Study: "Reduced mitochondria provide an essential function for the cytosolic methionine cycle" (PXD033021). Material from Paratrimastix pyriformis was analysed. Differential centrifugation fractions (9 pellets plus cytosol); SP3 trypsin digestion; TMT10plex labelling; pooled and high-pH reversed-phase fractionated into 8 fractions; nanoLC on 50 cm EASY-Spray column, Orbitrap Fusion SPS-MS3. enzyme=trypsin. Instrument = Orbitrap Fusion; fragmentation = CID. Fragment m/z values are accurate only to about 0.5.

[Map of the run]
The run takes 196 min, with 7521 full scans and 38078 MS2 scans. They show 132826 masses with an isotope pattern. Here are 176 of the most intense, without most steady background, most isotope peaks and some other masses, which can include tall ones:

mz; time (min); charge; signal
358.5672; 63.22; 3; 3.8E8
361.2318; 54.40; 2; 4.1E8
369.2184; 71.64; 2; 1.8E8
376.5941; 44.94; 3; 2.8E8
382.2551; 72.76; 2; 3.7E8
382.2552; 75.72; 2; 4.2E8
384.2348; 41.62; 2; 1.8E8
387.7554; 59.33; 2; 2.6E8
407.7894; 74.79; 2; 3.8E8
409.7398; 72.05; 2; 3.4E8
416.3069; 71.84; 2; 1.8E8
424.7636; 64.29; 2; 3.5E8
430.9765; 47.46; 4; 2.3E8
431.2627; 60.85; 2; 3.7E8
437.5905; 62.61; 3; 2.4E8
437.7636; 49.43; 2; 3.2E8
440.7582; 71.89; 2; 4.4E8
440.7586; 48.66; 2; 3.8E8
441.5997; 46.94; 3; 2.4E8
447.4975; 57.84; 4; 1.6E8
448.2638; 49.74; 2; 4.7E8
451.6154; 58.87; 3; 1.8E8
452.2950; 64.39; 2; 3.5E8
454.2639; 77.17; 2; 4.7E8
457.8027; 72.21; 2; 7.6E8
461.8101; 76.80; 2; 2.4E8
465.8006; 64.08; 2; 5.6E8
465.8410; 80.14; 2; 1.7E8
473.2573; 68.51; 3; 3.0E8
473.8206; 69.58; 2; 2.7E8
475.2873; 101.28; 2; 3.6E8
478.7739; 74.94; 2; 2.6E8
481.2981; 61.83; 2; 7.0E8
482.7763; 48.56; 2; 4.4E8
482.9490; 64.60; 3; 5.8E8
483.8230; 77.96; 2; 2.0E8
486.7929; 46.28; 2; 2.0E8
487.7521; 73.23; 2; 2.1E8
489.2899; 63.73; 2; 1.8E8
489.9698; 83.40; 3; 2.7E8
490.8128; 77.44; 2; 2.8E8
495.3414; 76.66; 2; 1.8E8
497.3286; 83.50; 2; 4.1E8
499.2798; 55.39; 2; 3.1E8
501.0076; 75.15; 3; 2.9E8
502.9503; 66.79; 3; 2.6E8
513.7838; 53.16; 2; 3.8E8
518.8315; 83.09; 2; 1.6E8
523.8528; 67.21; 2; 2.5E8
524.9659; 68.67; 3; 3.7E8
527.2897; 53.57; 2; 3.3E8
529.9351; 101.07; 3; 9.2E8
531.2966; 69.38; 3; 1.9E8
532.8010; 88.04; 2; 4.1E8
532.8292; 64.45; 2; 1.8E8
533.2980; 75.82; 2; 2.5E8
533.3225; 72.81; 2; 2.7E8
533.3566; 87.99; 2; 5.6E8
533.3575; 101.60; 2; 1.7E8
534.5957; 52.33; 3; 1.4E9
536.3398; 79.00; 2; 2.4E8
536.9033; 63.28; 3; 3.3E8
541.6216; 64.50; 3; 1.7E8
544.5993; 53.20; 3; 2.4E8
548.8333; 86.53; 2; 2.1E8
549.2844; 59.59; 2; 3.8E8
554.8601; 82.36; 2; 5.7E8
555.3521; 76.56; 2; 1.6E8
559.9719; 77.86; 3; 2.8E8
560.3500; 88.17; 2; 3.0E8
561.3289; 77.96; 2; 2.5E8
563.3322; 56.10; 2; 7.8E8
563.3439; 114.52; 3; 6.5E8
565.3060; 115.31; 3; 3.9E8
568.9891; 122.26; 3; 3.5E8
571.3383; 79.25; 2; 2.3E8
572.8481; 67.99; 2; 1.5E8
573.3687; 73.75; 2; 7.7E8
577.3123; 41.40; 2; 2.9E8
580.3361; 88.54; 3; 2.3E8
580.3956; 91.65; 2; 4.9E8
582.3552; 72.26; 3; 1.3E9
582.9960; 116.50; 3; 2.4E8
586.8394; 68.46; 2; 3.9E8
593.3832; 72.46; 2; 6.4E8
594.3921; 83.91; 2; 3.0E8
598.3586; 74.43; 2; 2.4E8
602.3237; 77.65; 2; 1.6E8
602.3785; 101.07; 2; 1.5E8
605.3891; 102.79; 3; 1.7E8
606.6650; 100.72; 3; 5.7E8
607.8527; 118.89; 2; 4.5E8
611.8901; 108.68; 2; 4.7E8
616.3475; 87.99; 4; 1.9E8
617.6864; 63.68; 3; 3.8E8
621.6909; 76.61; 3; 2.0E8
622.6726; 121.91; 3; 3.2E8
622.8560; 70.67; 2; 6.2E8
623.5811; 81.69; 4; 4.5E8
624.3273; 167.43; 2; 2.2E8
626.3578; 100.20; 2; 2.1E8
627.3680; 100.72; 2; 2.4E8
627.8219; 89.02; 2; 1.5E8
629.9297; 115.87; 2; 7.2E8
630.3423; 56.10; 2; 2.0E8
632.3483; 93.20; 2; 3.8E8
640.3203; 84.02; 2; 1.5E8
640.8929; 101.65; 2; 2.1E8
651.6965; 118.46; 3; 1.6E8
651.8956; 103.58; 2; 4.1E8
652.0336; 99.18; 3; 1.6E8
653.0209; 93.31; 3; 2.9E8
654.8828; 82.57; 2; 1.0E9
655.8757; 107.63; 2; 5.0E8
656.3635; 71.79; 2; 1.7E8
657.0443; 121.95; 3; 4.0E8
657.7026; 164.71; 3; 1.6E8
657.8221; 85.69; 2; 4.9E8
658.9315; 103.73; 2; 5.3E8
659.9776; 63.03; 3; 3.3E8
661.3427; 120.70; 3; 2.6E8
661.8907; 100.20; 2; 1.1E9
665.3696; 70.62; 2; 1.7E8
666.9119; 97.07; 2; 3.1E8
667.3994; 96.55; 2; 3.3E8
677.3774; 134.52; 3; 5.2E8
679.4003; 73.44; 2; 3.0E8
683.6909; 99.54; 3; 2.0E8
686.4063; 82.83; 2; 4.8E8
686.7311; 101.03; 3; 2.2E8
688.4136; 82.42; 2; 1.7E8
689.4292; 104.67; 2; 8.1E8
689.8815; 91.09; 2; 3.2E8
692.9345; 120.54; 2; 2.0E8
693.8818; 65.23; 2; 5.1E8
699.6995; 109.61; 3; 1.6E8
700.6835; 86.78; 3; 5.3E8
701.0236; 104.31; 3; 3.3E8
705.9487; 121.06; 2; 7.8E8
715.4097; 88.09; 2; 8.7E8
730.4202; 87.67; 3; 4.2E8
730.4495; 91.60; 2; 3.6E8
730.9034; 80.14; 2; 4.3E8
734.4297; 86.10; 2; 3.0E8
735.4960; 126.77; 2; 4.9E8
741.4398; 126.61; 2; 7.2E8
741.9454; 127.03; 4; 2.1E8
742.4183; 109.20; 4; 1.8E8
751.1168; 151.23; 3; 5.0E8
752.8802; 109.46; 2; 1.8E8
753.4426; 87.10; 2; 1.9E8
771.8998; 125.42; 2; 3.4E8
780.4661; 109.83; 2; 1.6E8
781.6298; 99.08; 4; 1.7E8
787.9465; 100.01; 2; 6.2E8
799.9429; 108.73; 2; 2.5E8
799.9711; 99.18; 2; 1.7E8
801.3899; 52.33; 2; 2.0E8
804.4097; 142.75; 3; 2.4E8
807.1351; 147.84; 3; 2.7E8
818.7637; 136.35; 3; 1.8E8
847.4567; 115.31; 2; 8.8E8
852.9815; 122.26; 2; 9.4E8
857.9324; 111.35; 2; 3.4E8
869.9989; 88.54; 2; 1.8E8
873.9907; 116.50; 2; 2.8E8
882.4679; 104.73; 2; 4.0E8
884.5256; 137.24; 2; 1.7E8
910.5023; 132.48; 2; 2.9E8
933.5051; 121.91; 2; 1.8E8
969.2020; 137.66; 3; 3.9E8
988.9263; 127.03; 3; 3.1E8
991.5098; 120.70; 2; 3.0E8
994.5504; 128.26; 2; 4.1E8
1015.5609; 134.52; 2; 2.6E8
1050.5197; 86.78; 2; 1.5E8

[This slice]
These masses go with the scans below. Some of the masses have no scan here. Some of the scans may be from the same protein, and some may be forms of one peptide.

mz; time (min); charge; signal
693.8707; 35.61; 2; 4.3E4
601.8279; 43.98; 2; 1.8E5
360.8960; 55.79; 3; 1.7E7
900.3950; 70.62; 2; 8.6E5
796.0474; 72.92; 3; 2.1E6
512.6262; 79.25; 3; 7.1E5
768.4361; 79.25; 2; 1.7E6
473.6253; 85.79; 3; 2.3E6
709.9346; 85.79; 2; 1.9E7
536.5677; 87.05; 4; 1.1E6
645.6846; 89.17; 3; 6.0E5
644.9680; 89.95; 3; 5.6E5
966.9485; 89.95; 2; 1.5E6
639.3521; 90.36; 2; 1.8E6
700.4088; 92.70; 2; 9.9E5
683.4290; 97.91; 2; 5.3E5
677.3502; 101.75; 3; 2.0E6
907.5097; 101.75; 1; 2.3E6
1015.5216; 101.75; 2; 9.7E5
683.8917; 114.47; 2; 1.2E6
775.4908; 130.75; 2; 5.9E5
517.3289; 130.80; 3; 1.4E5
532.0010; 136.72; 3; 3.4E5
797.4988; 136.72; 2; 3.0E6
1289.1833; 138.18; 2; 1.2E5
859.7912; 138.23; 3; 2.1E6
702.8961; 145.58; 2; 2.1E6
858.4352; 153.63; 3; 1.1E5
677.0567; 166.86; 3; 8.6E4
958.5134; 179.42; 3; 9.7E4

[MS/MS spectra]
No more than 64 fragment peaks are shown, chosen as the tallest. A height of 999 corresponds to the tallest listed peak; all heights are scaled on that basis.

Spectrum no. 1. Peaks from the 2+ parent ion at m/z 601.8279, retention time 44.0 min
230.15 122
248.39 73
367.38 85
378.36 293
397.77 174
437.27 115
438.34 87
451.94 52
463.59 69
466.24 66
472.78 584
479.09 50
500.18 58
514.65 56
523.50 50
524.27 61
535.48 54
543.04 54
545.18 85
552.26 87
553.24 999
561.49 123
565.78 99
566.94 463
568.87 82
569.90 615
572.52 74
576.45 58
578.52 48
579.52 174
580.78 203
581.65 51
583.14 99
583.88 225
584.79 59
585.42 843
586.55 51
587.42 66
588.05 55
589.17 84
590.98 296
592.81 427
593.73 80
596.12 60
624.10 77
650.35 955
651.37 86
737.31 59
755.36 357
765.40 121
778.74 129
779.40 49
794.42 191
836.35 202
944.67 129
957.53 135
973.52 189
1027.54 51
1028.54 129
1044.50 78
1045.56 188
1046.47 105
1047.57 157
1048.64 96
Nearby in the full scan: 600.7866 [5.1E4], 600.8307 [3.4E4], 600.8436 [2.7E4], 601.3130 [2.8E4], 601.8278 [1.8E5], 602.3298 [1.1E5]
What each peak is: 466.24 = y4 | 650.35 = y6 +AL | 765.40 = y7 +D | 836.35 = y8 +A | 553.24 = b3 +[TMT6plex]-HAD | 737.31 = b5 +AL | 794.42 = b6 +G | 397.77 = b6(2+) | 957.53 = b7 +Y | 1028.54 = b8 +A | 592.81 = prec-H2O(2+) | 651.37 = y6 iso1
Call: [TMT6plex]-HADALGYAR [near certain, 99%]
From: Uncharacterized protein (PAPYR_1179, A0ABQ8UW89)

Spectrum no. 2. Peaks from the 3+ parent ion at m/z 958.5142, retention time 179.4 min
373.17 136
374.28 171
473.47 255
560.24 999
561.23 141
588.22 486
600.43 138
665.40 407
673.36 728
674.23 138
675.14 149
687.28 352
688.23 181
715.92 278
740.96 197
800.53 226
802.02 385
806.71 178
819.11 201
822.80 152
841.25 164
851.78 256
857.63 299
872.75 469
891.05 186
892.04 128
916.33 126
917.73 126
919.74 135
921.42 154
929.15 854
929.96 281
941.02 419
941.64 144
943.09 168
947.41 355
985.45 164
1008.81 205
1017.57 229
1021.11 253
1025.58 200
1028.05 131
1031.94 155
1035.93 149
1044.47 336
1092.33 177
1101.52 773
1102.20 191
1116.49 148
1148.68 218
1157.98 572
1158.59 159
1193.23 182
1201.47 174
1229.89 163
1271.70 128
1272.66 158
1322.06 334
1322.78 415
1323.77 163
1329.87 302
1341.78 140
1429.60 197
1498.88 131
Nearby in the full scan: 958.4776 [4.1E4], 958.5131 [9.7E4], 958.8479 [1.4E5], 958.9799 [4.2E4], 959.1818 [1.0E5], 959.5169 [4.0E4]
What each peak is: 473.47 = y4 | 560.24 = y5 +S | 673.36 = y6 +L | 1017.57 = y9 +C[Carbamidomethyl]AI | 802.02 = y15(2+) | 600.43 = b3 +[TMT6plex]-LEQ | 687.28 = b4 +S | 800.53 = b5 +L | 1271.70 = b10 | 1429.60 = b12 +GT | 872.75 = b15(2+) +SLN | 929.15 = b16(2+) +L | 1044.47 = b18(2+) +C[Carbamidomethyl]A | 1101.52 = b19(2+) +I | 1157.98 = b20(2+) +L | 1322.06 = b23(2+) +SQL | 806.71 = b14-H2O(2+) | 1092.33 = b19-H2O(2+) | 1148.68 = b20-H2O(2+) | 857.63 = y8 or b6 | 1201.47 = b21(2+) or y23(2+) | 561.23 = y5 iso1 | 674.23 = y6 iso1 | 688.23 = b4 iso1
Call: [TMT6plex]-LEQSLGIDDAGTSLNLC[Carbamidomethyl]AILSQLGR [very likely, 90%]
From: Uncharacterized protein (PAPYR_1179, A0ABQ8UW89)

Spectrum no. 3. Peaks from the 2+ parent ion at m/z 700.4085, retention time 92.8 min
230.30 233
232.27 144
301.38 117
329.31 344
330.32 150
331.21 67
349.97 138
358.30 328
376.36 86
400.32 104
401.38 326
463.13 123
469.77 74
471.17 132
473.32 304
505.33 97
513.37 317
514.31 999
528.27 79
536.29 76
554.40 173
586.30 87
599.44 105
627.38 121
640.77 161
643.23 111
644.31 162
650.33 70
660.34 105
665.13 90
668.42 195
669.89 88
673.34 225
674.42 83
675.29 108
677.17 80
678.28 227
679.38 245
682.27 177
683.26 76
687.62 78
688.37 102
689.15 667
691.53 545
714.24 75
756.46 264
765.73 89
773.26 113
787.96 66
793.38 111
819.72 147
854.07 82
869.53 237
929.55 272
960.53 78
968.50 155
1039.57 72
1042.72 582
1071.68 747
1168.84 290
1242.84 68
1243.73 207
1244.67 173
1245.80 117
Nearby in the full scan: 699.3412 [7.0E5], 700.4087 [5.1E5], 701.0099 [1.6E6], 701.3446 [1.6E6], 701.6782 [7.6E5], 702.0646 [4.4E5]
What each peak is: 232.27 = y2 +GR | 644.31 = y6 | 929.55 = y9 +GVE | 1042.72 = y10 +I | 358.30 = b1 +[TMT6plex]-Q | 528.27 = b3 +IG | 756.46 = b5 +VE | 869.53 = b6 +I | 968.50 = b7 +V | 1039.57 = b8 +A | 1168.84 = b9 +E | 514.31 = y5-NH3 | 599.44 = a4 | 627.38 = b4 or y6-NH3 | 691.53 = prec-H2O(2+)
Call: [TMT6plex]-QIGVEIVAEGR [near certain, 99%]
From: ADP-sugar pyrophosphatase (PAPYR_3045, A0ABQ8UQL0)

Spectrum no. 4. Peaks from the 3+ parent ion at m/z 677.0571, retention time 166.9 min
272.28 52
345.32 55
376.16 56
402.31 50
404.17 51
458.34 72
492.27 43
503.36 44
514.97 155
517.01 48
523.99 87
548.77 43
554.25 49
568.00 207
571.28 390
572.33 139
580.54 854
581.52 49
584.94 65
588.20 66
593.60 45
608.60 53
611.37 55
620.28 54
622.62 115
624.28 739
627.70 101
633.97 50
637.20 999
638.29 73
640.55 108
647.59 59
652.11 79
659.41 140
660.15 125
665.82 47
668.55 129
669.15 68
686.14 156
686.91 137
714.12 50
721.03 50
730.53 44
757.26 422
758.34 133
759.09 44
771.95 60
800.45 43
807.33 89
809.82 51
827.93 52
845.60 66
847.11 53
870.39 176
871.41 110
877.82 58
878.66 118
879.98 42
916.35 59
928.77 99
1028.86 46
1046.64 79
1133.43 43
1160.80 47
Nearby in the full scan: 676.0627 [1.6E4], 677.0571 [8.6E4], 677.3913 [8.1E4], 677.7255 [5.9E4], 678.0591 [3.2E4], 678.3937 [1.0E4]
What each peak is: 345.32 = y3 +AVR | 571.28 = y5 +PE | 686.14 = y6 +D | 757.26 = y7 +A | 870.39 = y8 +L | 492.27 = y9(2+) +L | 548.77 = y10(2+) +L | 1046.64 = b7 | 523.99 = b7(2+) | 580.54 = b8(2+) +L | 637.20 = b9(2+) +L | 878.66 = b14(2+) | 554.25 = y5-NH3 | 627.70 = b9-H2O(2+) | 572.33 = y5 iso1 | 758.34 = y7 iso1 | 871.41 = y8 iso1
Call: [TMT6plex]-LINFESLLLADPEAVR [near certain, 99%]
From: Adenylyltransferase and sulfurtransferase MOCS3-1 (PAPYR_11751, A0ABQ8U341)

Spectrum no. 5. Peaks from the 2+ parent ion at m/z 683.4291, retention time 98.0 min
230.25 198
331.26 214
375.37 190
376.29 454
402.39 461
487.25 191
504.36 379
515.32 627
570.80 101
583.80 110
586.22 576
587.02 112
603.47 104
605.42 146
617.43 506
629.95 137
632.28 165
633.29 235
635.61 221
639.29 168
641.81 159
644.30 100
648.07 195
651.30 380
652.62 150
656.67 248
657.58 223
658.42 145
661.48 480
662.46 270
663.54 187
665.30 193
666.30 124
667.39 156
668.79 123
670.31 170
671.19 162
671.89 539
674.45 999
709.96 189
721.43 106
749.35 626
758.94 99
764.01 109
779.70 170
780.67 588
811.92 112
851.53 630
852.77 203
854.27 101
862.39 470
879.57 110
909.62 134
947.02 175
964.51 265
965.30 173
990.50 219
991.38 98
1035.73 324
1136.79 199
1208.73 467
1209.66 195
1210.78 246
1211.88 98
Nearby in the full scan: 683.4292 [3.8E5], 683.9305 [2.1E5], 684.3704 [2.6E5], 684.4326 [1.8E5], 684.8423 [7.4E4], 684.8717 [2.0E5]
What each peak is: 376.29 = y1 +K[TMT6plex] | 504.36 = y2 +Q | 617.43 = y3 +L | 780.67 = y4 +Y | 851.53 = y5 +A | 964.51 = y6 +L | 1035.73 = y7 +A | 331.26 = b1 +[TMT6plex]-T | 402.39 = b2 +A | 515.32 = b3 +L | 586.22 = b4 +A | 749.35 = b5 +Y | 862.39 = b6 +L | 990.50 = b7 +Q | 487.25 = a3 or y2-NH3 | 674.45 = prec-H2O(2+) | 991.38 = b7 iso1
Call: [TMT6plex]-TALAYLQK[TMT6plex] [near certain, 99%]
From: Uncharacterized protein (PAPYR_1179, A0ABQ8UW89)

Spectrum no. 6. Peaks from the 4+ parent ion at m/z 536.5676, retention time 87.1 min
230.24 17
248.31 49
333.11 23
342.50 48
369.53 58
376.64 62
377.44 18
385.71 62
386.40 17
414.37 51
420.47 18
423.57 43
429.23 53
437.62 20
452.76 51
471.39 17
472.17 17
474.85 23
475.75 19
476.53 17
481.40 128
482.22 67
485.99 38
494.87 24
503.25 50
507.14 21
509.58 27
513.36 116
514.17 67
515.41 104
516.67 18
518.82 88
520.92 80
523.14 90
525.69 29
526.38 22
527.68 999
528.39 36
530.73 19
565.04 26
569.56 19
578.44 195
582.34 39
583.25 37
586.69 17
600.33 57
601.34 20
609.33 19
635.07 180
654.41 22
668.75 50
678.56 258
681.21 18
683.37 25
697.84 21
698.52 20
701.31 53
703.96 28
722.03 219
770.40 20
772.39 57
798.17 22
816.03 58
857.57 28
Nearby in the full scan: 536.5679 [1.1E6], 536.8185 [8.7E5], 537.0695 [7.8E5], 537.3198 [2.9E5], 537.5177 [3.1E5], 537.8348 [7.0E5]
What each peak is: nothing assigned
Call: not identified

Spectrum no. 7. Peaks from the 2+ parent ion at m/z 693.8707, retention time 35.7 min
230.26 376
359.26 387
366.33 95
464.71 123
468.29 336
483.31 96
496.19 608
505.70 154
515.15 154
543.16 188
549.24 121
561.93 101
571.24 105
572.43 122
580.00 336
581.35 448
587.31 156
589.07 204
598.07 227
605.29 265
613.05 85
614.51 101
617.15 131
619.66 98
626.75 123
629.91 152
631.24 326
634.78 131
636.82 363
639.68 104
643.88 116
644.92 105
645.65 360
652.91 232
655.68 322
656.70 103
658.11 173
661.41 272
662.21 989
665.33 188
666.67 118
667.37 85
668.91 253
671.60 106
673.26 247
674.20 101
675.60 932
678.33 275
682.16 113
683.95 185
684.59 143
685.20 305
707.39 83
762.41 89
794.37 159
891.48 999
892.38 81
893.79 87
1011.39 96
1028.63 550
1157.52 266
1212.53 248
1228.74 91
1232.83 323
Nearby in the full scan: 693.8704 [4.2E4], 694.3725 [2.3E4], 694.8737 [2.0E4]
What each peak is: nothing assigned
Call: unidentified

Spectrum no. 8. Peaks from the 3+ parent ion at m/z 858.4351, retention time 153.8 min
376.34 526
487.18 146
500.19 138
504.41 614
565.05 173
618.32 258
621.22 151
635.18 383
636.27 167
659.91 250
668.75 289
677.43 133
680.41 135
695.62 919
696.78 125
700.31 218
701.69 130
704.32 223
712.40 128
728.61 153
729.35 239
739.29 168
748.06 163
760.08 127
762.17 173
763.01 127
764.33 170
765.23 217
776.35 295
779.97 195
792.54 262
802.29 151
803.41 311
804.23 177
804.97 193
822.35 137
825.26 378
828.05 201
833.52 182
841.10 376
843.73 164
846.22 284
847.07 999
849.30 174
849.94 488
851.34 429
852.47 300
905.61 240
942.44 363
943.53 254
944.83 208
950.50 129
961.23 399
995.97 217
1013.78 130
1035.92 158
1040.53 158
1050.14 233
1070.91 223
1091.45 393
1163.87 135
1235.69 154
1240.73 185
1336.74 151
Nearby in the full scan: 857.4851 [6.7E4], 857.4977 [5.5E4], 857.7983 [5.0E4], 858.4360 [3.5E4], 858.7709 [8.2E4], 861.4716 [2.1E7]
What each peak is: 376.34 = y1 +K[TMT6plex] | 504.41 = y2 +Q | 635.18 = y3 +M | 764.33 = y4 +E | 851.34 = y5 +S | 950.50 = y6 +V | 700.31 = b4 | 1235.69 = b8 | 1336.74 = b9 +T | 668.75 = b9(2+) | 704.32 = b10(2+) +A | 748.06 = b11(2+) +S | 905.61 = b14(2+) +EVS | 487.18 = y2-NH3 | 659.91 = b9-H2O(2+) | 803.41 = b12-H2O(2+) | 618.32 = y3-NH3 or b8(2+) | 636.27 = y3 iso1 | 852.47 = y5 iso1
Call: [TMT6plex]-DLELFDSWTASEVSEMQK[TMT6plex] [near certain, 99%]
From: Adenylyltransferase and sulfurtransferase MOCS3-1 (PAPYR_11751, A0ABQ8U341)

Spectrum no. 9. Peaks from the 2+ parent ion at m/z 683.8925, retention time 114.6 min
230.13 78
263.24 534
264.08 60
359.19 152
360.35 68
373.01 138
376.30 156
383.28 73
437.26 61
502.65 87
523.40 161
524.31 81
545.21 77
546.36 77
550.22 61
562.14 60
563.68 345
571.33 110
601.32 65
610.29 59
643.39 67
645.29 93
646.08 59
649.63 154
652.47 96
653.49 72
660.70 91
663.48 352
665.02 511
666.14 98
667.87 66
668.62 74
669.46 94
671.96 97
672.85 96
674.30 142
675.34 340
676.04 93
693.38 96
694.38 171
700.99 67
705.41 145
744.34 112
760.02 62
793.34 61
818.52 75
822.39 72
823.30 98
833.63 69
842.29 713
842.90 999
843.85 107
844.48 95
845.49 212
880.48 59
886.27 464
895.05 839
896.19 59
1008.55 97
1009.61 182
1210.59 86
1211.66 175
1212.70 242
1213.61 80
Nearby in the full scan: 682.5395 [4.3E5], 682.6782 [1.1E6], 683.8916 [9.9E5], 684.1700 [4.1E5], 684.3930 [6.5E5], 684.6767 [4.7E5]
What each peak is: 376.30 = y1 +K[TMT6plex] | 523.40 = y2 +F | 693.38 = y4 +GI | 822.39 = y5 +E | 1008.55 = y6 +W | 359.19 = b1 +[TMT6plex]-E | 545.21 = b2 +W | 674.30 = b3 +E | 844.48 = b5 +GI
Call: [TMT6plex]-EWEGIFK[TMT6plex] [toss-up, 55%]
From: Endonuclease/exonuclease/phosphatase domain-containing protein (PAPYR_3515, A0ABQ8UMR6), if the peptide is right

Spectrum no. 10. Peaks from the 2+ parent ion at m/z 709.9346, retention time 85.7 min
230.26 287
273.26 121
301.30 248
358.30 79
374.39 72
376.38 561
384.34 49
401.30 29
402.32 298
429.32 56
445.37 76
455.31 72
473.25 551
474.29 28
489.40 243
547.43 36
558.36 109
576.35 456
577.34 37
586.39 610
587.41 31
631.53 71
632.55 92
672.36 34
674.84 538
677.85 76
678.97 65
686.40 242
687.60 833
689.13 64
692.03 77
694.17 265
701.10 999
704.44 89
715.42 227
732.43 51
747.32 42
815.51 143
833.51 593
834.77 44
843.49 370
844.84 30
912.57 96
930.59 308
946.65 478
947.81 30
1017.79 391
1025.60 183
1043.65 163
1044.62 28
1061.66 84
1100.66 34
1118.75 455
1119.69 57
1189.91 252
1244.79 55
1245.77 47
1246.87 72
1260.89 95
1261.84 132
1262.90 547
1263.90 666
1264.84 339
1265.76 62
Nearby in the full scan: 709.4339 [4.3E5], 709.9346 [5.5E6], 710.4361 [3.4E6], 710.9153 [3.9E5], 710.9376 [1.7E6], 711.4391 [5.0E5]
What each peak is: 376.38 = y1 +K[TMT6plex] | 489.40 = y2 +L | 576.35 = y3 +S | 704.44 = y4 +Q | 833.51 = y5 +E | 946.65 = y6 +L | 1017.79 = y7 +A | 1118.75 = y8 +T | 301.30 = b1 +[TMT6plex]-A | 402.32 = b2 +T | 473.25 = b3 +A | 586.39 = b4 +L | 715.42 = b5 +E | 843.49 = b6 +Q | 930.59 = b7 +S | 1043.65 = b8 +L | 358.30 = y1-H2O | 686.40 = y4-H2O | 1100.66 = y8-H2O | 384.34 = b2-H2O | 455.31 = b3-H2O | 912.57 = b7-H2O | 1025.60 = b8-H2O | 273.26 = a1 | 374.39 = a2 | 445.37 = a3 | 558.36 = y3-H2O or a4 | 815.51 = y5-H2O or a6 | 701.10 = prec-H2O(2+) | 474.29 = b3 iso1 | 577.34 = y3 iso1 | 587.41 = b4 iso1 | 947.81 = y6 iso1 | 1044.62 = b8 iso1 | 1119.69 = y8 iso1
Call: [TMT6plex]-ATALEQSLK[TMT6plex] [near certain, 99%]
From: Uncharacterized protein (PAPYR_3173, A0ABQ8US47)

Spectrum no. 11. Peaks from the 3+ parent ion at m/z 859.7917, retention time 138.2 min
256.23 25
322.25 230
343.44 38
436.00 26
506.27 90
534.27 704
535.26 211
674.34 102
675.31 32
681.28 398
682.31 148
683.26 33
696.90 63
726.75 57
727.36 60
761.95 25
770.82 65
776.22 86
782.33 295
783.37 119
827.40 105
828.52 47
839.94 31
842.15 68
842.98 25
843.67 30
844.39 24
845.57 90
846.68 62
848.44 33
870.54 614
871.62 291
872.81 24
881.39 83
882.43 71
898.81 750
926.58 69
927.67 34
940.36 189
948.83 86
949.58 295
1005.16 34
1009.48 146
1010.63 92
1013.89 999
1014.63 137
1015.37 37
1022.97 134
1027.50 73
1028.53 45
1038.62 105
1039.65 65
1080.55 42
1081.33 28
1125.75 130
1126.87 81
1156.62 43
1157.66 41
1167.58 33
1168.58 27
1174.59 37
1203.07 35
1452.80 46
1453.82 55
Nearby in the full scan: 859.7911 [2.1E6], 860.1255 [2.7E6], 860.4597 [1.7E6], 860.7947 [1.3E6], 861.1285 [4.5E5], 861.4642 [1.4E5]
What each peak is: 322.25 = y2 +FR | 534.27 = y4 +PD | 681.28 = y5 +F | 782.33 = y6 +T | 881.39 = y7 +V | 1009.48 = y8 +Q | 1080.55 = y9 +A | 1167.58 = y10 +S | 1452.80 = y13 +PTS | 727.36 = y13(2+) | 770.82 = y14(2+) +S | 506.27 = b2 +[TMT6plex]-IY | 674.34 = b4 +PA | 870.54 = b6 +PV | 1038.62 = b8 +PA | 1125.75 = b9 +S | 898.81 = b16(2+) | 948.83 = b17(2+) +T | 1022.97 = b18(2+) +F | 845.57 = y16-H2O(2+) | 1027.50 = y20-H2O(2+) | 949.58 = b7-H2O | 696.90 = b12-H2O(2+) | 839.94 = b15-H2O(2+) | 1013.89 = b18-H2O(2+) | 535.26 = y4 iso1 | 675.31 = b4 iso1 | 682.31 = y5 iso1 | 783.37 = y6 iso1 | 871.62 = b6 iso1 | 1039.65 = b8 iso1 | 1126.87 = b9 iso1 | 1168.58 = y10 iso1
Call: [TMT6plex]-IYPAPVPASPTSSAQVTFPDFR [near certain, 99%]
From: Actin-related protein 2/3 complex subunit 3 (PAPYR_854, A0ABQ8UT04)

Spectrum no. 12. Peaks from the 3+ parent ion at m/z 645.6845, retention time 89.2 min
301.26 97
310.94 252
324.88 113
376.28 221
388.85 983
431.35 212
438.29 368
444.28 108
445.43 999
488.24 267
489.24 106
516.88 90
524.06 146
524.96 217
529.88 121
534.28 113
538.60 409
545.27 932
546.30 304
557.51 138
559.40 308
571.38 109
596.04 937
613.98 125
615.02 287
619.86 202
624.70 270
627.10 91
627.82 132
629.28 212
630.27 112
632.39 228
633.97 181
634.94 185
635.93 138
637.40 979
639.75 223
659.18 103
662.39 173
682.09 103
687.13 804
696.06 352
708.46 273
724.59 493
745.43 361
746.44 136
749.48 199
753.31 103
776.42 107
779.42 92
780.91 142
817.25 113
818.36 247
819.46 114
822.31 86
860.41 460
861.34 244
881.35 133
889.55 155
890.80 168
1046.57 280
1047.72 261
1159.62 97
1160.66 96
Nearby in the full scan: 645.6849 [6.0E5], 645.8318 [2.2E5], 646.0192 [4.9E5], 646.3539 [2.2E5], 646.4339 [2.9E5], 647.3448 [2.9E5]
What each peak is: 488.24 = y4 | 545.27 = y5 +G | 745.43 = y7 +TV | 860.41 = y8 +D | 1046.57 = y9 +W | 524.06 = y9(2+) | 1159.62 = y10 +I | 749.48 = y13(2+) +PLQ | 301.26 = b1 +[TMT6plex]-A | 438.29 = b2 +H | 324.88 = b4(2+) +PL | 776.42 = b5 +Q | 388.85 = b5(2+) | 889.55 = b6 +I | 445.43 = b6(2+) | 538.60 = b7(2+) +W | 596.04 = b8(2+) +D | 696.06 = b10(2+) +TV | 724.59 = b11(2+) +G | 637.40 = b9-H2O(2+) | 687.13 = b10-H2O(2+) | 639.75 = prec-H2O(3+) | 489.24 = y4 iso1 | 546.30 = y5 iso1 | 746.44 = y7 iso1 | 861.34 = y8 iso1
Call: [TMT6plex]-AHPLQIWDTVGGQQR [near certain, 99%]
From: GTPase Rab7 (PAPYR_8165, A0ABQ8UBC3)

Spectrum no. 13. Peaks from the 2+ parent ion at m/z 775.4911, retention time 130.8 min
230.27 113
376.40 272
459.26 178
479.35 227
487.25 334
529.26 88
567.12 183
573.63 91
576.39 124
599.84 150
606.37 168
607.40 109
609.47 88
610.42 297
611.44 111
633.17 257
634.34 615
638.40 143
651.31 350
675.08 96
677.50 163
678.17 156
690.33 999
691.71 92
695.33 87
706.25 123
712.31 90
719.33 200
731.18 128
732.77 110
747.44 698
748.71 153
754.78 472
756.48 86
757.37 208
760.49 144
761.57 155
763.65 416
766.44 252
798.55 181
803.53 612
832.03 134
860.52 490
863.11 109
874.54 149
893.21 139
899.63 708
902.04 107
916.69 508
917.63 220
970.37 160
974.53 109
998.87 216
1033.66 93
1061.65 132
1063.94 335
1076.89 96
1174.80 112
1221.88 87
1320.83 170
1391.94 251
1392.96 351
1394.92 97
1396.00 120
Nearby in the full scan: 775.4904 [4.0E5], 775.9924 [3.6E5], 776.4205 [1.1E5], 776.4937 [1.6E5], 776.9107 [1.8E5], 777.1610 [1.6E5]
What each peak is: 376.40 = y1 +K[TMT6plex] | 576.39 = y3 +SL | 690.33 = y5 +GG | 803.53 = y6 +I | 916.69 = y7 +L | 1063.94 = y8 +F | 487.25 = b3 +[TMT6plex]-GSL | 634.34 = b4 +F | 747.44 = b5 +L | 860.52 = b6 +I | 974.53 = b8 +GG | 1061.65 = b9 +S | 1174.80 = b10 +L | 459.26 = a3 | 606.37 = a4 | 899.63 = b7-H2O or y7-NH3 | 766.44 = prec-H2O(2+)
Call: [TMT6plex]-GSLFLIGGSLK[TMT6plex] [near certain, 99%]
From: Member of the kelch motif protein family (PAPYR_4017, A0ABQ8UT72)

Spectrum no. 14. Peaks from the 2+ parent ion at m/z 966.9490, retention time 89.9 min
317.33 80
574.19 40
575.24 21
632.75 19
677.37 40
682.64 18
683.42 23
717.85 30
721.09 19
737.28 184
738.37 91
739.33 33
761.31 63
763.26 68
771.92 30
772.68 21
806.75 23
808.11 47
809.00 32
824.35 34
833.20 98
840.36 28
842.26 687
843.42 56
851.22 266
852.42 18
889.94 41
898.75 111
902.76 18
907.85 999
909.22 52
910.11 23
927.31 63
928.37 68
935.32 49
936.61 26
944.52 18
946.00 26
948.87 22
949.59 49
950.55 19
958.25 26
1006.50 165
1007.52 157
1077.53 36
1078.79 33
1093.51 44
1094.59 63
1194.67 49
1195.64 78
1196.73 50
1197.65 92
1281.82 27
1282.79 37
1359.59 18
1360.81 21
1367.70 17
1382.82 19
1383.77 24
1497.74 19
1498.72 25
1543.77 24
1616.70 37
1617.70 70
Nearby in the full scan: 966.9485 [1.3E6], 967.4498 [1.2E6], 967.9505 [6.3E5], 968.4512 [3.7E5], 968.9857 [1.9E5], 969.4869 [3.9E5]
What each peak is: 840.36 = y8 | 927.31 = y9 +S | 1616.70 = y15 | 317.33 = b1 +[TMT6plex]-S | 574.19 = b3 +PC[Carbamidomethyl] | 737.28 = b4 +Y | 935.32 = b6 +PT | 1006.50 = b7 +A | 1093.51 = b8 +S | 1194.67 = b9 +T | 738.37 = b4 iso1
Call: [TMT6plex]-SPC[Carbamidomethyl]YPTASTSTC[Carbamidomethyl]SAIT [near certain, 99%]
From: PSI domain-containing protein (PAPYR_1971, A0ABQ8USA2)

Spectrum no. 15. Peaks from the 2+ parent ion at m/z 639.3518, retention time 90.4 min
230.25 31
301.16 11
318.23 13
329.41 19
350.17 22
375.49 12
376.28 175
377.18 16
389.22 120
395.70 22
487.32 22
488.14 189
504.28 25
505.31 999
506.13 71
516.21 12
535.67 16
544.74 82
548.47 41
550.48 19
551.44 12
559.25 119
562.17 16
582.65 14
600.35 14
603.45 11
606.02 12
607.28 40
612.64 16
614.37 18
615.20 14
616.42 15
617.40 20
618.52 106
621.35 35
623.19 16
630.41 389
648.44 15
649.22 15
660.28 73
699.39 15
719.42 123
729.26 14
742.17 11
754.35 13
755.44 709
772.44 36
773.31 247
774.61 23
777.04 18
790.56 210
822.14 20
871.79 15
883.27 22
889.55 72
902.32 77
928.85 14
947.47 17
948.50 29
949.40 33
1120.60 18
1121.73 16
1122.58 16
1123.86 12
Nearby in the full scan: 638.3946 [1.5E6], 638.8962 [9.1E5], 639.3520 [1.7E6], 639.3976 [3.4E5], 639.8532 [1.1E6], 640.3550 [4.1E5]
What each peak is: 376.28 = y1 +K[TMT6plex] | 505.31 = y2 +E | 618.52 = y3 +I | 719.42 = y4 +T | 790.56 = y5 +A | 395.70 = y5(2+) | 889.55 = y6 +V | 544.74 = y8(2+) +QA | 389.22 = b3 +[Acetyl]-M[Oxidation]QA | 488.14 = b4 +V | 559.25 = b5 +A | 660.28 = b6 +T | 773.31 = b7 +I | 902.32 = b8 +E | 487.32 = y2-H2O | 772.44 = y5-H2O | 755.44 = b7-H2O | 630.41 = prec-H2O(2+) | 377.18 = y1 iso1 | 506.13 = y2 iso1
Call: [Acetyl]-M[Oxidation]QAVATIEK[TMT6plex] [near certain, 99%]
From: Uncharacterized protein (PAPYR_3173, A0ABQ8US47)

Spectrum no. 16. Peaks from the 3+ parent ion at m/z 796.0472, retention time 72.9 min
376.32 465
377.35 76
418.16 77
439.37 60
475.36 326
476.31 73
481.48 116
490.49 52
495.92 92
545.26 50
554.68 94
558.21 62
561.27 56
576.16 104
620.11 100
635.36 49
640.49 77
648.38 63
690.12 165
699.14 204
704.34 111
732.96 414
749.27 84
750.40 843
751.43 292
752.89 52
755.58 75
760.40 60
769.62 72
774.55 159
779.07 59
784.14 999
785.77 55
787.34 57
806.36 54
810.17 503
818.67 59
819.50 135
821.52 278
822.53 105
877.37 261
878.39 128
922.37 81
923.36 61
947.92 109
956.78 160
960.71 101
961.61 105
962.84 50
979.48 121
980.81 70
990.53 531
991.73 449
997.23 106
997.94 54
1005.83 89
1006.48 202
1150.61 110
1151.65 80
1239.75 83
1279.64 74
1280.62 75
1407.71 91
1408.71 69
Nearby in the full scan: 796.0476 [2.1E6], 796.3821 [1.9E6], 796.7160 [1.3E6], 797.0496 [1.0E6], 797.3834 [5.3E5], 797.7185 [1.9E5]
What each peak is: 376.32 = y1 +K[TMT6plex] | 475.36 = y2 +V | 635.36 = y3 +C[Carbamidomethyl] | 750.40 = y4 +N[Deamidated] | 821.52 = y5 +A | 922.37 = y6 +T | 979.48 = y7 +G | 490.49 = y7(2+) | 699.14 = y10(2+) +C[Carbamidomethyl]EQ | 755.58 = y11(2+) +I | 819.50 = y13(2+) +GA | 561.27 = b3 +[TMT6plex]-ESD | 648.38 = b4 +S | 749.27 = b5 +T | 806.36 = b6 +G | 877.37 = b7 +A | 990.53 = b8 +I | 495.92 = b8(2+) | 1150.61 = b9 +C[Carbamidomethyl] | 576.16 = b9(2+) | 1279.64 = b10 +E | 640.49 = b10(2+) | 1407.71 = b11 +Q | 704.34 = b11(2+) | 732.96 = b12(2+) +G | 956.78 = b16(2+) | 961.61 = y7-H2O | 774.55 = b13-H2O(2+) | 810.17 = b14-H2O(2+) | 997.23 = b17-H2O(2+) | 377.35 = y1 iso1 | 476.31 = y2 iso1 | 751.43 = y4 iso1 | 822.53 = y5 iso1 | 878.39 = b7 iso1 | 923.36 = y6 iso1 | 1151.65 = b9 iso1 | 1280.62 = b10 iso1 | 1408.71 = b11 iso1
Call: [TMT6plex]-ESDSTGAIC[Carbamidomethyl]EQGTAN[Deamidated]C[Carbamidomethyl]VK[TMT6plex] [near certain, 99%]
From: PSI domain-containing protein (PAPYR_1971, A0ABQ8USA2)

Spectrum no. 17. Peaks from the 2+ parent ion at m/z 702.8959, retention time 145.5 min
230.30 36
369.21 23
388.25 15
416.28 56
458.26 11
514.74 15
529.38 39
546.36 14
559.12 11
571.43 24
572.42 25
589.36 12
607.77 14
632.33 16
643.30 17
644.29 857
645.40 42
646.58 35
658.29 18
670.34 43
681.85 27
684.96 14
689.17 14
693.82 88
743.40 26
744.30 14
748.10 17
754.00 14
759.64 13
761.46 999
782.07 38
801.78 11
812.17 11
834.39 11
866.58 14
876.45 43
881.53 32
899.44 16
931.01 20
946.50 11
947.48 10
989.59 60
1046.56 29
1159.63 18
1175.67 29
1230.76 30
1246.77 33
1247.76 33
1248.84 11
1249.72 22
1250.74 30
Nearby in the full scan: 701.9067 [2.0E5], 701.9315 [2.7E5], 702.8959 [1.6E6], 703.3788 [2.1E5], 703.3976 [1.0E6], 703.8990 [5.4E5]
What each peak is: 761.46 = y7 | 876.45 = y8 +D | 989.59 = y9 +L | 416.28 = b1 +[TMT6plex]-W | 529.38 = b2 +L | 644.29 = b3 +D | 1046.56 = b7 | 1159.63 = b8 +L | 1230.76 = b9 +A | 743.40 = y7-H2O | 881.53 = b6-H2O | 693.82 = prec-H2O(2+) | 645.40 = b3 iso1 | 744.30 = y7-H2O iso1
Call: [TMT6plex]-WLDPASFLAR [near certain, 99%]
From: Rhomboid family protein (PAPYR_897, A0ABQ8UV05)

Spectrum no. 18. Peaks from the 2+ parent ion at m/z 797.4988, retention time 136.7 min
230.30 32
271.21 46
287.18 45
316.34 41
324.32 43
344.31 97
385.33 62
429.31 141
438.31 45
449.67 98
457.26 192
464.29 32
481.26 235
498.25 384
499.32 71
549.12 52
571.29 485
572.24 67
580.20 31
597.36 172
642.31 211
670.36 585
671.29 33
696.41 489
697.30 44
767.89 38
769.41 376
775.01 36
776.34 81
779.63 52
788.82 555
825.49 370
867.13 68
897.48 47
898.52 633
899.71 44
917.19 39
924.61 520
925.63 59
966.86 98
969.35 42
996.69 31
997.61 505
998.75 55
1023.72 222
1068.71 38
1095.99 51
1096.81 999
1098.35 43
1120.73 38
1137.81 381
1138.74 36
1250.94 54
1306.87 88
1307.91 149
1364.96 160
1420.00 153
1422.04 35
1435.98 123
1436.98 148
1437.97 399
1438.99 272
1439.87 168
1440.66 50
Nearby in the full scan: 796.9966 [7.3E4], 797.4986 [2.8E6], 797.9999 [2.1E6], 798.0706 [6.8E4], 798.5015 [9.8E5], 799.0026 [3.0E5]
What each peak is: 498.25 = y4 | 597.36 = y5 +V | 696.41 = y6 +V | 825.49 = y7 +E | 924.61 = y8 +V | 1023.72 = y9 +V | 1137.81 = y10 +N | 1307.91 = y12 +GL | 287.18 = b1 +[TMT6plex]-G | 344.31 = b2 +G | 457.26 = b3 +L | 571.29 = b4 +N | 670.36 = b5 +V | 769.41 = b6 +V | 898.52 = b7 +E | 997.61 = b8 +V | 1096.81 = b9 +V | 1306.87 = b11 +PI | 1420.00 = b12 +L | 271.21 = y2-NH3 | 481.26 = y4-NH3 | 1120.73 = y10-NH3 | 316.34 = a2 | 429.31 = a3 | 642.31 = a5 | 1068.71 = a9 | 788.82 = prec-H2O(2+) | 499.32 = y4 iso1 | 572.24 = b4 iso1 | 671.29 = b5 iso1 | 697.30 = y6 iso1 | 899.71 = b7 iso1 | 925.63 = y8 iso1 | 998.75 = b8 iso1 | 1138.74 = y10 iso1
Call: [TMT6plex]-GGLNVVEVVPILR [near certain, 99%]
From: ADP-sugar pyrophosphatase (PAPYR_3045, A0ABQ8UQL0)

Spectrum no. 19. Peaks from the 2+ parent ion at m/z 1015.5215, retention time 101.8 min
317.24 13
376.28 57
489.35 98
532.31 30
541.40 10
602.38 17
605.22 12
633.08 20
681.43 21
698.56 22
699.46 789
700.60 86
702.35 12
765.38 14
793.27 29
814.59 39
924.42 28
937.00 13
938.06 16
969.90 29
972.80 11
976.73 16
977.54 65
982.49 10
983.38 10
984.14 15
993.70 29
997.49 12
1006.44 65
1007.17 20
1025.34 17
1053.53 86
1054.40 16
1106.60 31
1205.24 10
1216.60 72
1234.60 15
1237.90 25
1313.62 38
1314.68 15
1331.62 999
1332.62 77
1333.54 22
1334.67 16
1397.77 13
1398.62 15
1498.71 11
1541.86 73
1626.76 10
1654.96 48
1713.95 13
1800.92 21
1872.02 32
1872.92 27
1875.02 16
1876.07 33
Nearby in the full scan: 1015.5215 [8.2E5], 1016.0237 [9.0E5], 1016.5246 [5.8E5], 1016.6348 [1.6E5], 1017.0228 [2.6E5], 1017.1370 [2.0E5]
What each peak is: 489.35 = y2 +LK[TMT6plex] | 699.46 = y4 +PI | 814.59 = y5 +D | 977.54 = y6 +Y | 1106.60 = y7 +E | 1237.90 = y8 +M | 532.31 = b3 +[TMT6plex]-SSQ | 793.27 = b5 +TC[Carbamidomethyl] | 924.42 = b6 +M | 1053.53 = b7 +E | 1216.60 = b8 +Y | 1331.62 = b9 +D | 1541.86 = b11 +PI | 1654.96 = b12 +L | 681.43 = y4-H2O | 1313.62 = b9-H2O | 1006.44 = prec-H2O(2+) | 700.60 = y4 iso1 | 1054.40 = b7 iso1 | 1332.62 = b9 iso1
Call: [TMT6plex]-SSQTC[Carbamidomethyl]MEYDPILK[TMT6plex] [near certain, 99%]
From: PSI domain-containing protein (PAPYR_1971, A0ABQ8USA2)

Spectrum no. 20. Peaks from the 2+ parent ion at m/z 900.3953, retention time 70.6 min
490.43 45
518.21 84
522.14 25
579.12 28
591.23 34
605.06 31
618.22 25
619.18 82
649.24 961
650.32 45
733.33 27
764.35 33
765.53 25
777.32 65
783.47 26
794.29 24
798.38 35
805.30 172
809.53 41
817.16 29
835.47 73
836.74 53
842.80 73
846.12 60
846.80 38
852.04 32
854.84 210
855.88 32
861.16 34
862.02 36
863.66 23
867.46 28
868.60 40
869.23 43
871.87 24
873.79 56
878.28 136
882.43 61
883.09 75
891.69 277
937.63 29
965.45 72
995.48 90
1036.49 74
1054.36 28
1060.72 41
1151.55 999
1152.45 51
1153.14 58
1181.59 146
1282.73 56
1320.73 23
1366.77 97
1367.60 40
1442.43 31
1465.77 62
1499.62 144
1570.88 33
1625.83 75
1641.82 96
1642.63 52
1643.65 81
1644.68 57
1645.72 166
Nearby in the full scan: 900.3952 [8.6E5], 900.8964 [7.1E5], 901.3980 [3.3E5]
What each peak is: 649.24 = y5 | 764.35 = y6 +D | 835.47 = y7 +A | 995.48 = y8 +C[Carbamidomethyl] | 1181.59 = y9 +W | 1282.73 = y10 +T | 1499.62 = y12 +GC[Carbamidomethyl] | 518.21 = b3 +[TMT6plex]-AGC[Carbamidomethyl] | 619.18 = b4 +T | 805.30 = b5 +W | 965.45 = b6 +C[Carbamidomethyl] | 1036.49 = b7 +A | 1151.55 = b8 +D | 1366.77 = b10 +TN | 1465.77 = b11 +V | 1625.83 = b12 +C[Carbamidomethyl] | 490.43 = a3 | 777.32 = a5 | 891.69 = prec-H2O(2+) | 650.32 = y5 iso1 | 1152.45 = b8 iso1 | 1367.60 = b10 iso1
Call: [TMT6plex]-AGC[Carbamidomethyl]TWC[Carbamidomethyl]ADTNVC[Carbamidomethyl]R [near certain, 99%]
From: PSI domain-containing protein (PAPYR_1971, A0ABQ8USA2)

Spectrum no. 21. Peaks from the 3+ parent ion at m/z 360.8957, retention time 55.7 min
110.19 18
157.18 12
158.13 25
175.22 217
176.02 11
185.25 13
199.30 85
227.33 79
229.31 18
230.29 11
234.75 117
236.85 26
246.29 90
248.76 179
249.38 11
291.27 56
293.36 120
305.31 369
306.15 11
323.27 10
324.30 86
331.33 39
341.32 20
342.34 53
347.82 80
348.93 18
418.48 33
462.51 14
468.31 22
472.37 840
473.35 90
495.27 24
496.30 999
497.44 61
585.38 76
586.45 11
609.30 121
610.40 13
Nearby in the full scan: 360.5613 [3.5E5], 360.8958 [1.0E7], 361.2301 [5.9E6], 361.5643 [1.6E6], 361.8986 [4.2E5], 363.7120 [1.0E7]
What each peak is: 175.22 = y1 +R | 158.13 = y1-NH3 | 341.32 = y3-H2O | 342.34 = y3-NH3 | 305.31 = y5(2+) or b3(2+) | 472.37 = y4 or b2 | 609.30 = y5 or b3
Call: [TMT6plex]-LEHLALR [likely, 75%]
From: Uncharacterized protein (PAPYR_2111, A0ABQ8UT68), if the peptide is right

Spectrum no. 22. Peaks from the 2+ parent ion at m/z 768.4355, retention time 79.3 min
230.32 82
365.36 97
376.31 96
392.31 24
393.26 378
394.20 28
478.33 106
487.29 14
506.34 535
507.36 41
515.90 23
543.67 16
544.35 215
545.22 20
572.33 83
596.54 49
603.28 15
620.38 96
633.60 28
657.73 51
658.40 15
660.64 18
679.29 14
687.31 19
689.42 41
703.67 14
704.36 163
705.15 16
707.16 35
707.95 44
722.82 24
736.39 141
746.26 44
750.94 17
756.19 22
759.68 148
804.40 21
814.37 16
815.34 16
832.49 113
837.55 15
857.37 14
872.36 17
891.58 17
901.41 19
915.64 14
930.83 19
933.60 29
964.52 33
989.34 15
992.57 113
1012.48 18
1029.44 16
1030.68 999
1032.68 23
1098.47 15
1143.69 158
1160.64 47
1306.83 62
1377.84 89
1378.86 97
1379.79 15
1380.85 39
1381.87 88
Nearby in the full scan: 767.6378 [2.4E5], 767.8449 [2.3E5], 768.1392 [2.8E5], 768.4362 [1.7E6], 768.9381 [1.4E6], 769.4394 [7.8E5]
What each peak is: 376.31 = y1 +K[TMT6plex] | 544.35 = y3 +PA | 933.60 = y6 +TQC[Carbamidomethyl] | 1030.68 = y7 +P | 515.90 = y7(2+) | 1143.69 = y8 +L | 572.33 = y8(2+) | 393.26 = b1 +[TMT6plex]-Y | 506.34 = b2 +L | 992.57 = b6 | 1160.64 = b8 +PA | 365.36 = a1 | 478.33 = a2 | 964.52 = a6 | 704.36 = y4 or b4 | 832.49 = y5 or b5 | 759.68 = prec-H2O(2+) | 394.20 = b1 iso1 | 507.36 = b2 iso1 | 545.22 = y3 iso1
Call: [TMT6plex]-YLPTQC[Carbamidomethyl]PAK[TMT6plex] [near certain, 99%]
From: PSI domain-containing protein (PAPYR_1971, A0ABQ8USA2)

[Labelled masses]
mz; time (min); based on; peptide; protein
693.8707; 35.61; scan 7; not assigned; -
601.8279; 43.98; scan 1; [TMT6plex]-HADALGYAR; Uncharacterized protein (A0ABQ8UW89)
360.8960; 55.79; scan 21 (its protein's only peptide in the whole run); [TMT6plex]-LEHLALR (uncertain); Uncharacterized protein (A0ABQ8UT68), if the peptide is right (rests on one peptide)
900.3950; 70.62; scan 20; [TMT6plex]-AGC[Carbamidomethyl]TWC[Carbamidomethyl]ADTNVC[Carbamidomethyl]R; PSI domain-containing protein (A0ABQ8USA2)
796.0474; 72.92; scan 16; [TMT6plex]-ESDSTGAIC[Carbamidomethyl]EQGTAN[Deamidated]C[Carbamidomethyl]VK[TMT6plex]; PSI domain-containing protein (A0ABQ8USA2)
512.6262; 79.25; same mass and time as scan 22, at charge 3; [TMT6plex]-YLPTQC[Carbamidomethyl]PAK[TMT6plex]; PSI domain-containing protein (A0ABQ8USA2)
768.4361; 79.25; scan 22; [TMT6plex]-YLPTQC[Carbamidomethyl]PAK[TMT6plex]; PSI domain-containing protein (A0ABQ8USA2)
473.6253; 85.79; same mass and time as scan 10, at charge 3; [TMT6plex]-ATALEQSLK[TMT6plex]; Uncharacterized protein (A0ABQ8US47)
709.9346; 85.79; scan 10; [TMT6plex]-ATALEQSLK[TMT6plex]; Uncharacterized protein (A0ABQ8US47)
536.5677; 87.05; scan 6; not assigned; -
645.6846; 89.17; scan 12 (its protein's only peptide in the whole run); [TMT6plex]-AHPLQIWDTVGGQQR; GTPase Rab7 (A0ABQ8UBC3) (rests on one peptide)
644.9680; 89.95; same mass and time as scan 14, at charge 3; [TMT6plex]-SPC[Carbamidomethyl]YPTASTSTC[Carbamidomethyl]SAIT; PSI domain-containing protein (A0ABQ8USA2)
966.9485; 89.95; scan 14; [TMT6plex]-SPC[Carbamidomethyl]YPTASTSTC[Carbamidomethyl]SAIT; PSI domain-containing protein (A0ABQ8USA2)
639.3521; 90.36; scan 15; [Acetyl]-M[Oxidation]QAVATIEK[TMT6plex]; Uncharacterized protein (A0ABQ8US47)
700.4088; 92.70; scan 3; [TMT6plex]-QIGVEIVAEGR; ADP-sugar pyrophosphatase (A0ABQ8UQL0)
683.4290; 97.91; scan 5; [TMT6plex]-TALAYLQK[TMT6plex]; Uncharacterized protein (A0ABQ8UW89)
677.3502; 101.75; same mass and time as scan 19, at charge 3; [TMT6plex]-SSQTC[Carbamidomethyl]MEYDPILK[TMT6plex]; PSI domain-containing protein (A0ABQ8USA2)
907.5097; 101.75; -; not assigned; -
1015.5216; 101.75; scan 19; [TMT6plex]-SSQTC[Carbamidomethyl]MEYDPILK[TMT6plex]; PSI domain-containing protein (A0ABQ8USA2)
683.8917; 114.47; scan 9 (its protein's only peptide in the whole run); [TMT6plex]-EWEGIFK[TMT6plex] (uncertain); Endonuclease/exonuclease/phosphatase domain-containing protein (A0ABQ8UMR6), if the peptide is right (rests on one peptide)
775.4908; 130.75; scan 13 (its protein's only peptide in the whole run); [TMT6plex]-GSLFLIGGSLK[TMT6plex]; Member of the kelch motif protein family (A0ABQ8UT72) (rests on one peptide)
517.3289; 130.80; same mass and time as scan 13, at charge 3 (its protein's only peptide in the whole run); [TMT6plex]-GSLFLIGGSLK[TMT6plex]; Member of the kelch motif protein family (A0ABQ8UT72) (rests on one peptide)
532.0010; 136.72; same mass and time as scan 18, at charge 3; [TMT6plex]-GGLNVVEVVPILR; ADP-sugar pyrophosphatase (A0ABQ8UQL0)
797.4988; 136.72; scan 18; [TMT6plex]-GGLNVVEVVPILR; ADP-sugar pyrophosphatase (A0ABQ8UQL0)
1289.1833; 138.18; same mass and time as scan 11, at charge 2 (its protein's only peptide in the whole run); [TMT6plex]-IYPAPVPASPTSSAQVTFPDFR; Actin-related protein 2/3 complex subunit 3 (A0ABQ8UT04) (rests on one peptide)
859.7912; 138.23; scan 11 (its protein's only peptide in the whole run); [TMT6plex]-IYPAPVPASPTSSAQVTFPDFR; Actin-related protein 2/3 complex subunit 3 (A0ABQ8UT04) (rests on one peptide)
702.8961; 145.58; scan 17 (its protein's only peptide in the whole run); [TMT6plex]-WLDPASFLAR; Rhomboid family protein (A0ABQ8UV05) (rests on one peptide)
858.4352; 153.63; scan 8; [TMT6plex]-DLELFDSWTASEVSEMQK[TMT6plex]; Adenylyltransferase and sulfurtransferase MOCS3-1 (A0ABQ8U341)
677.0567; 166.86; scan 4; [TMT6plex]-LINFESLLLADPEAVR; Adenylyltransferase and sulfurtransferase MOCS3-1 (A0ABQ8U341)
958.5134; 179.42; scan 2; [TMT6plex]-LEQSLGIDDAGTSLNLC[Carbamidomethyl]AILSQLGR; Uncharacterized protein (A0ABQ8UW89)

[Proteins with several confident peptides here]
- Scans 1, 2 and 5: 3 peptides of Uncharacterized protein (PAPYR_1179, A0ABQ8UW89). These scans cover residues 119-126 and 130-163 of its 3344 residues.
- Scans 3 and 18: 2 peptides of ADP-sugar pyrophosphatase (PAPYR_3045, A0ABQ8UQL0). These scans cover residues 4-14 and 43-55 of its 210 residues.
- Scans 4 and 8: 2 peptides of Adenylyltransferase and sulfurtransferase MOCS3-1 (PAPYR_11751, A0ABQ8U341). These scans cover residues 298-313 and 443-460 of its 536 residues.
- Scans 10 and 15: 2 peptides of Uncharacterized protein (PAPYR_3173, A0ABQ8US47). These scans cover residues 1-9 and 66-74 of its 114 residues.
- Scans 14, 16, 19, 20 and 22: 5 peptides of PSI domain-containing protein (PAPYR_1971, A0ABQ8USA2). These scans cover residues 75-105, 112-127, 170-178 and 199-211 of its 397 residues.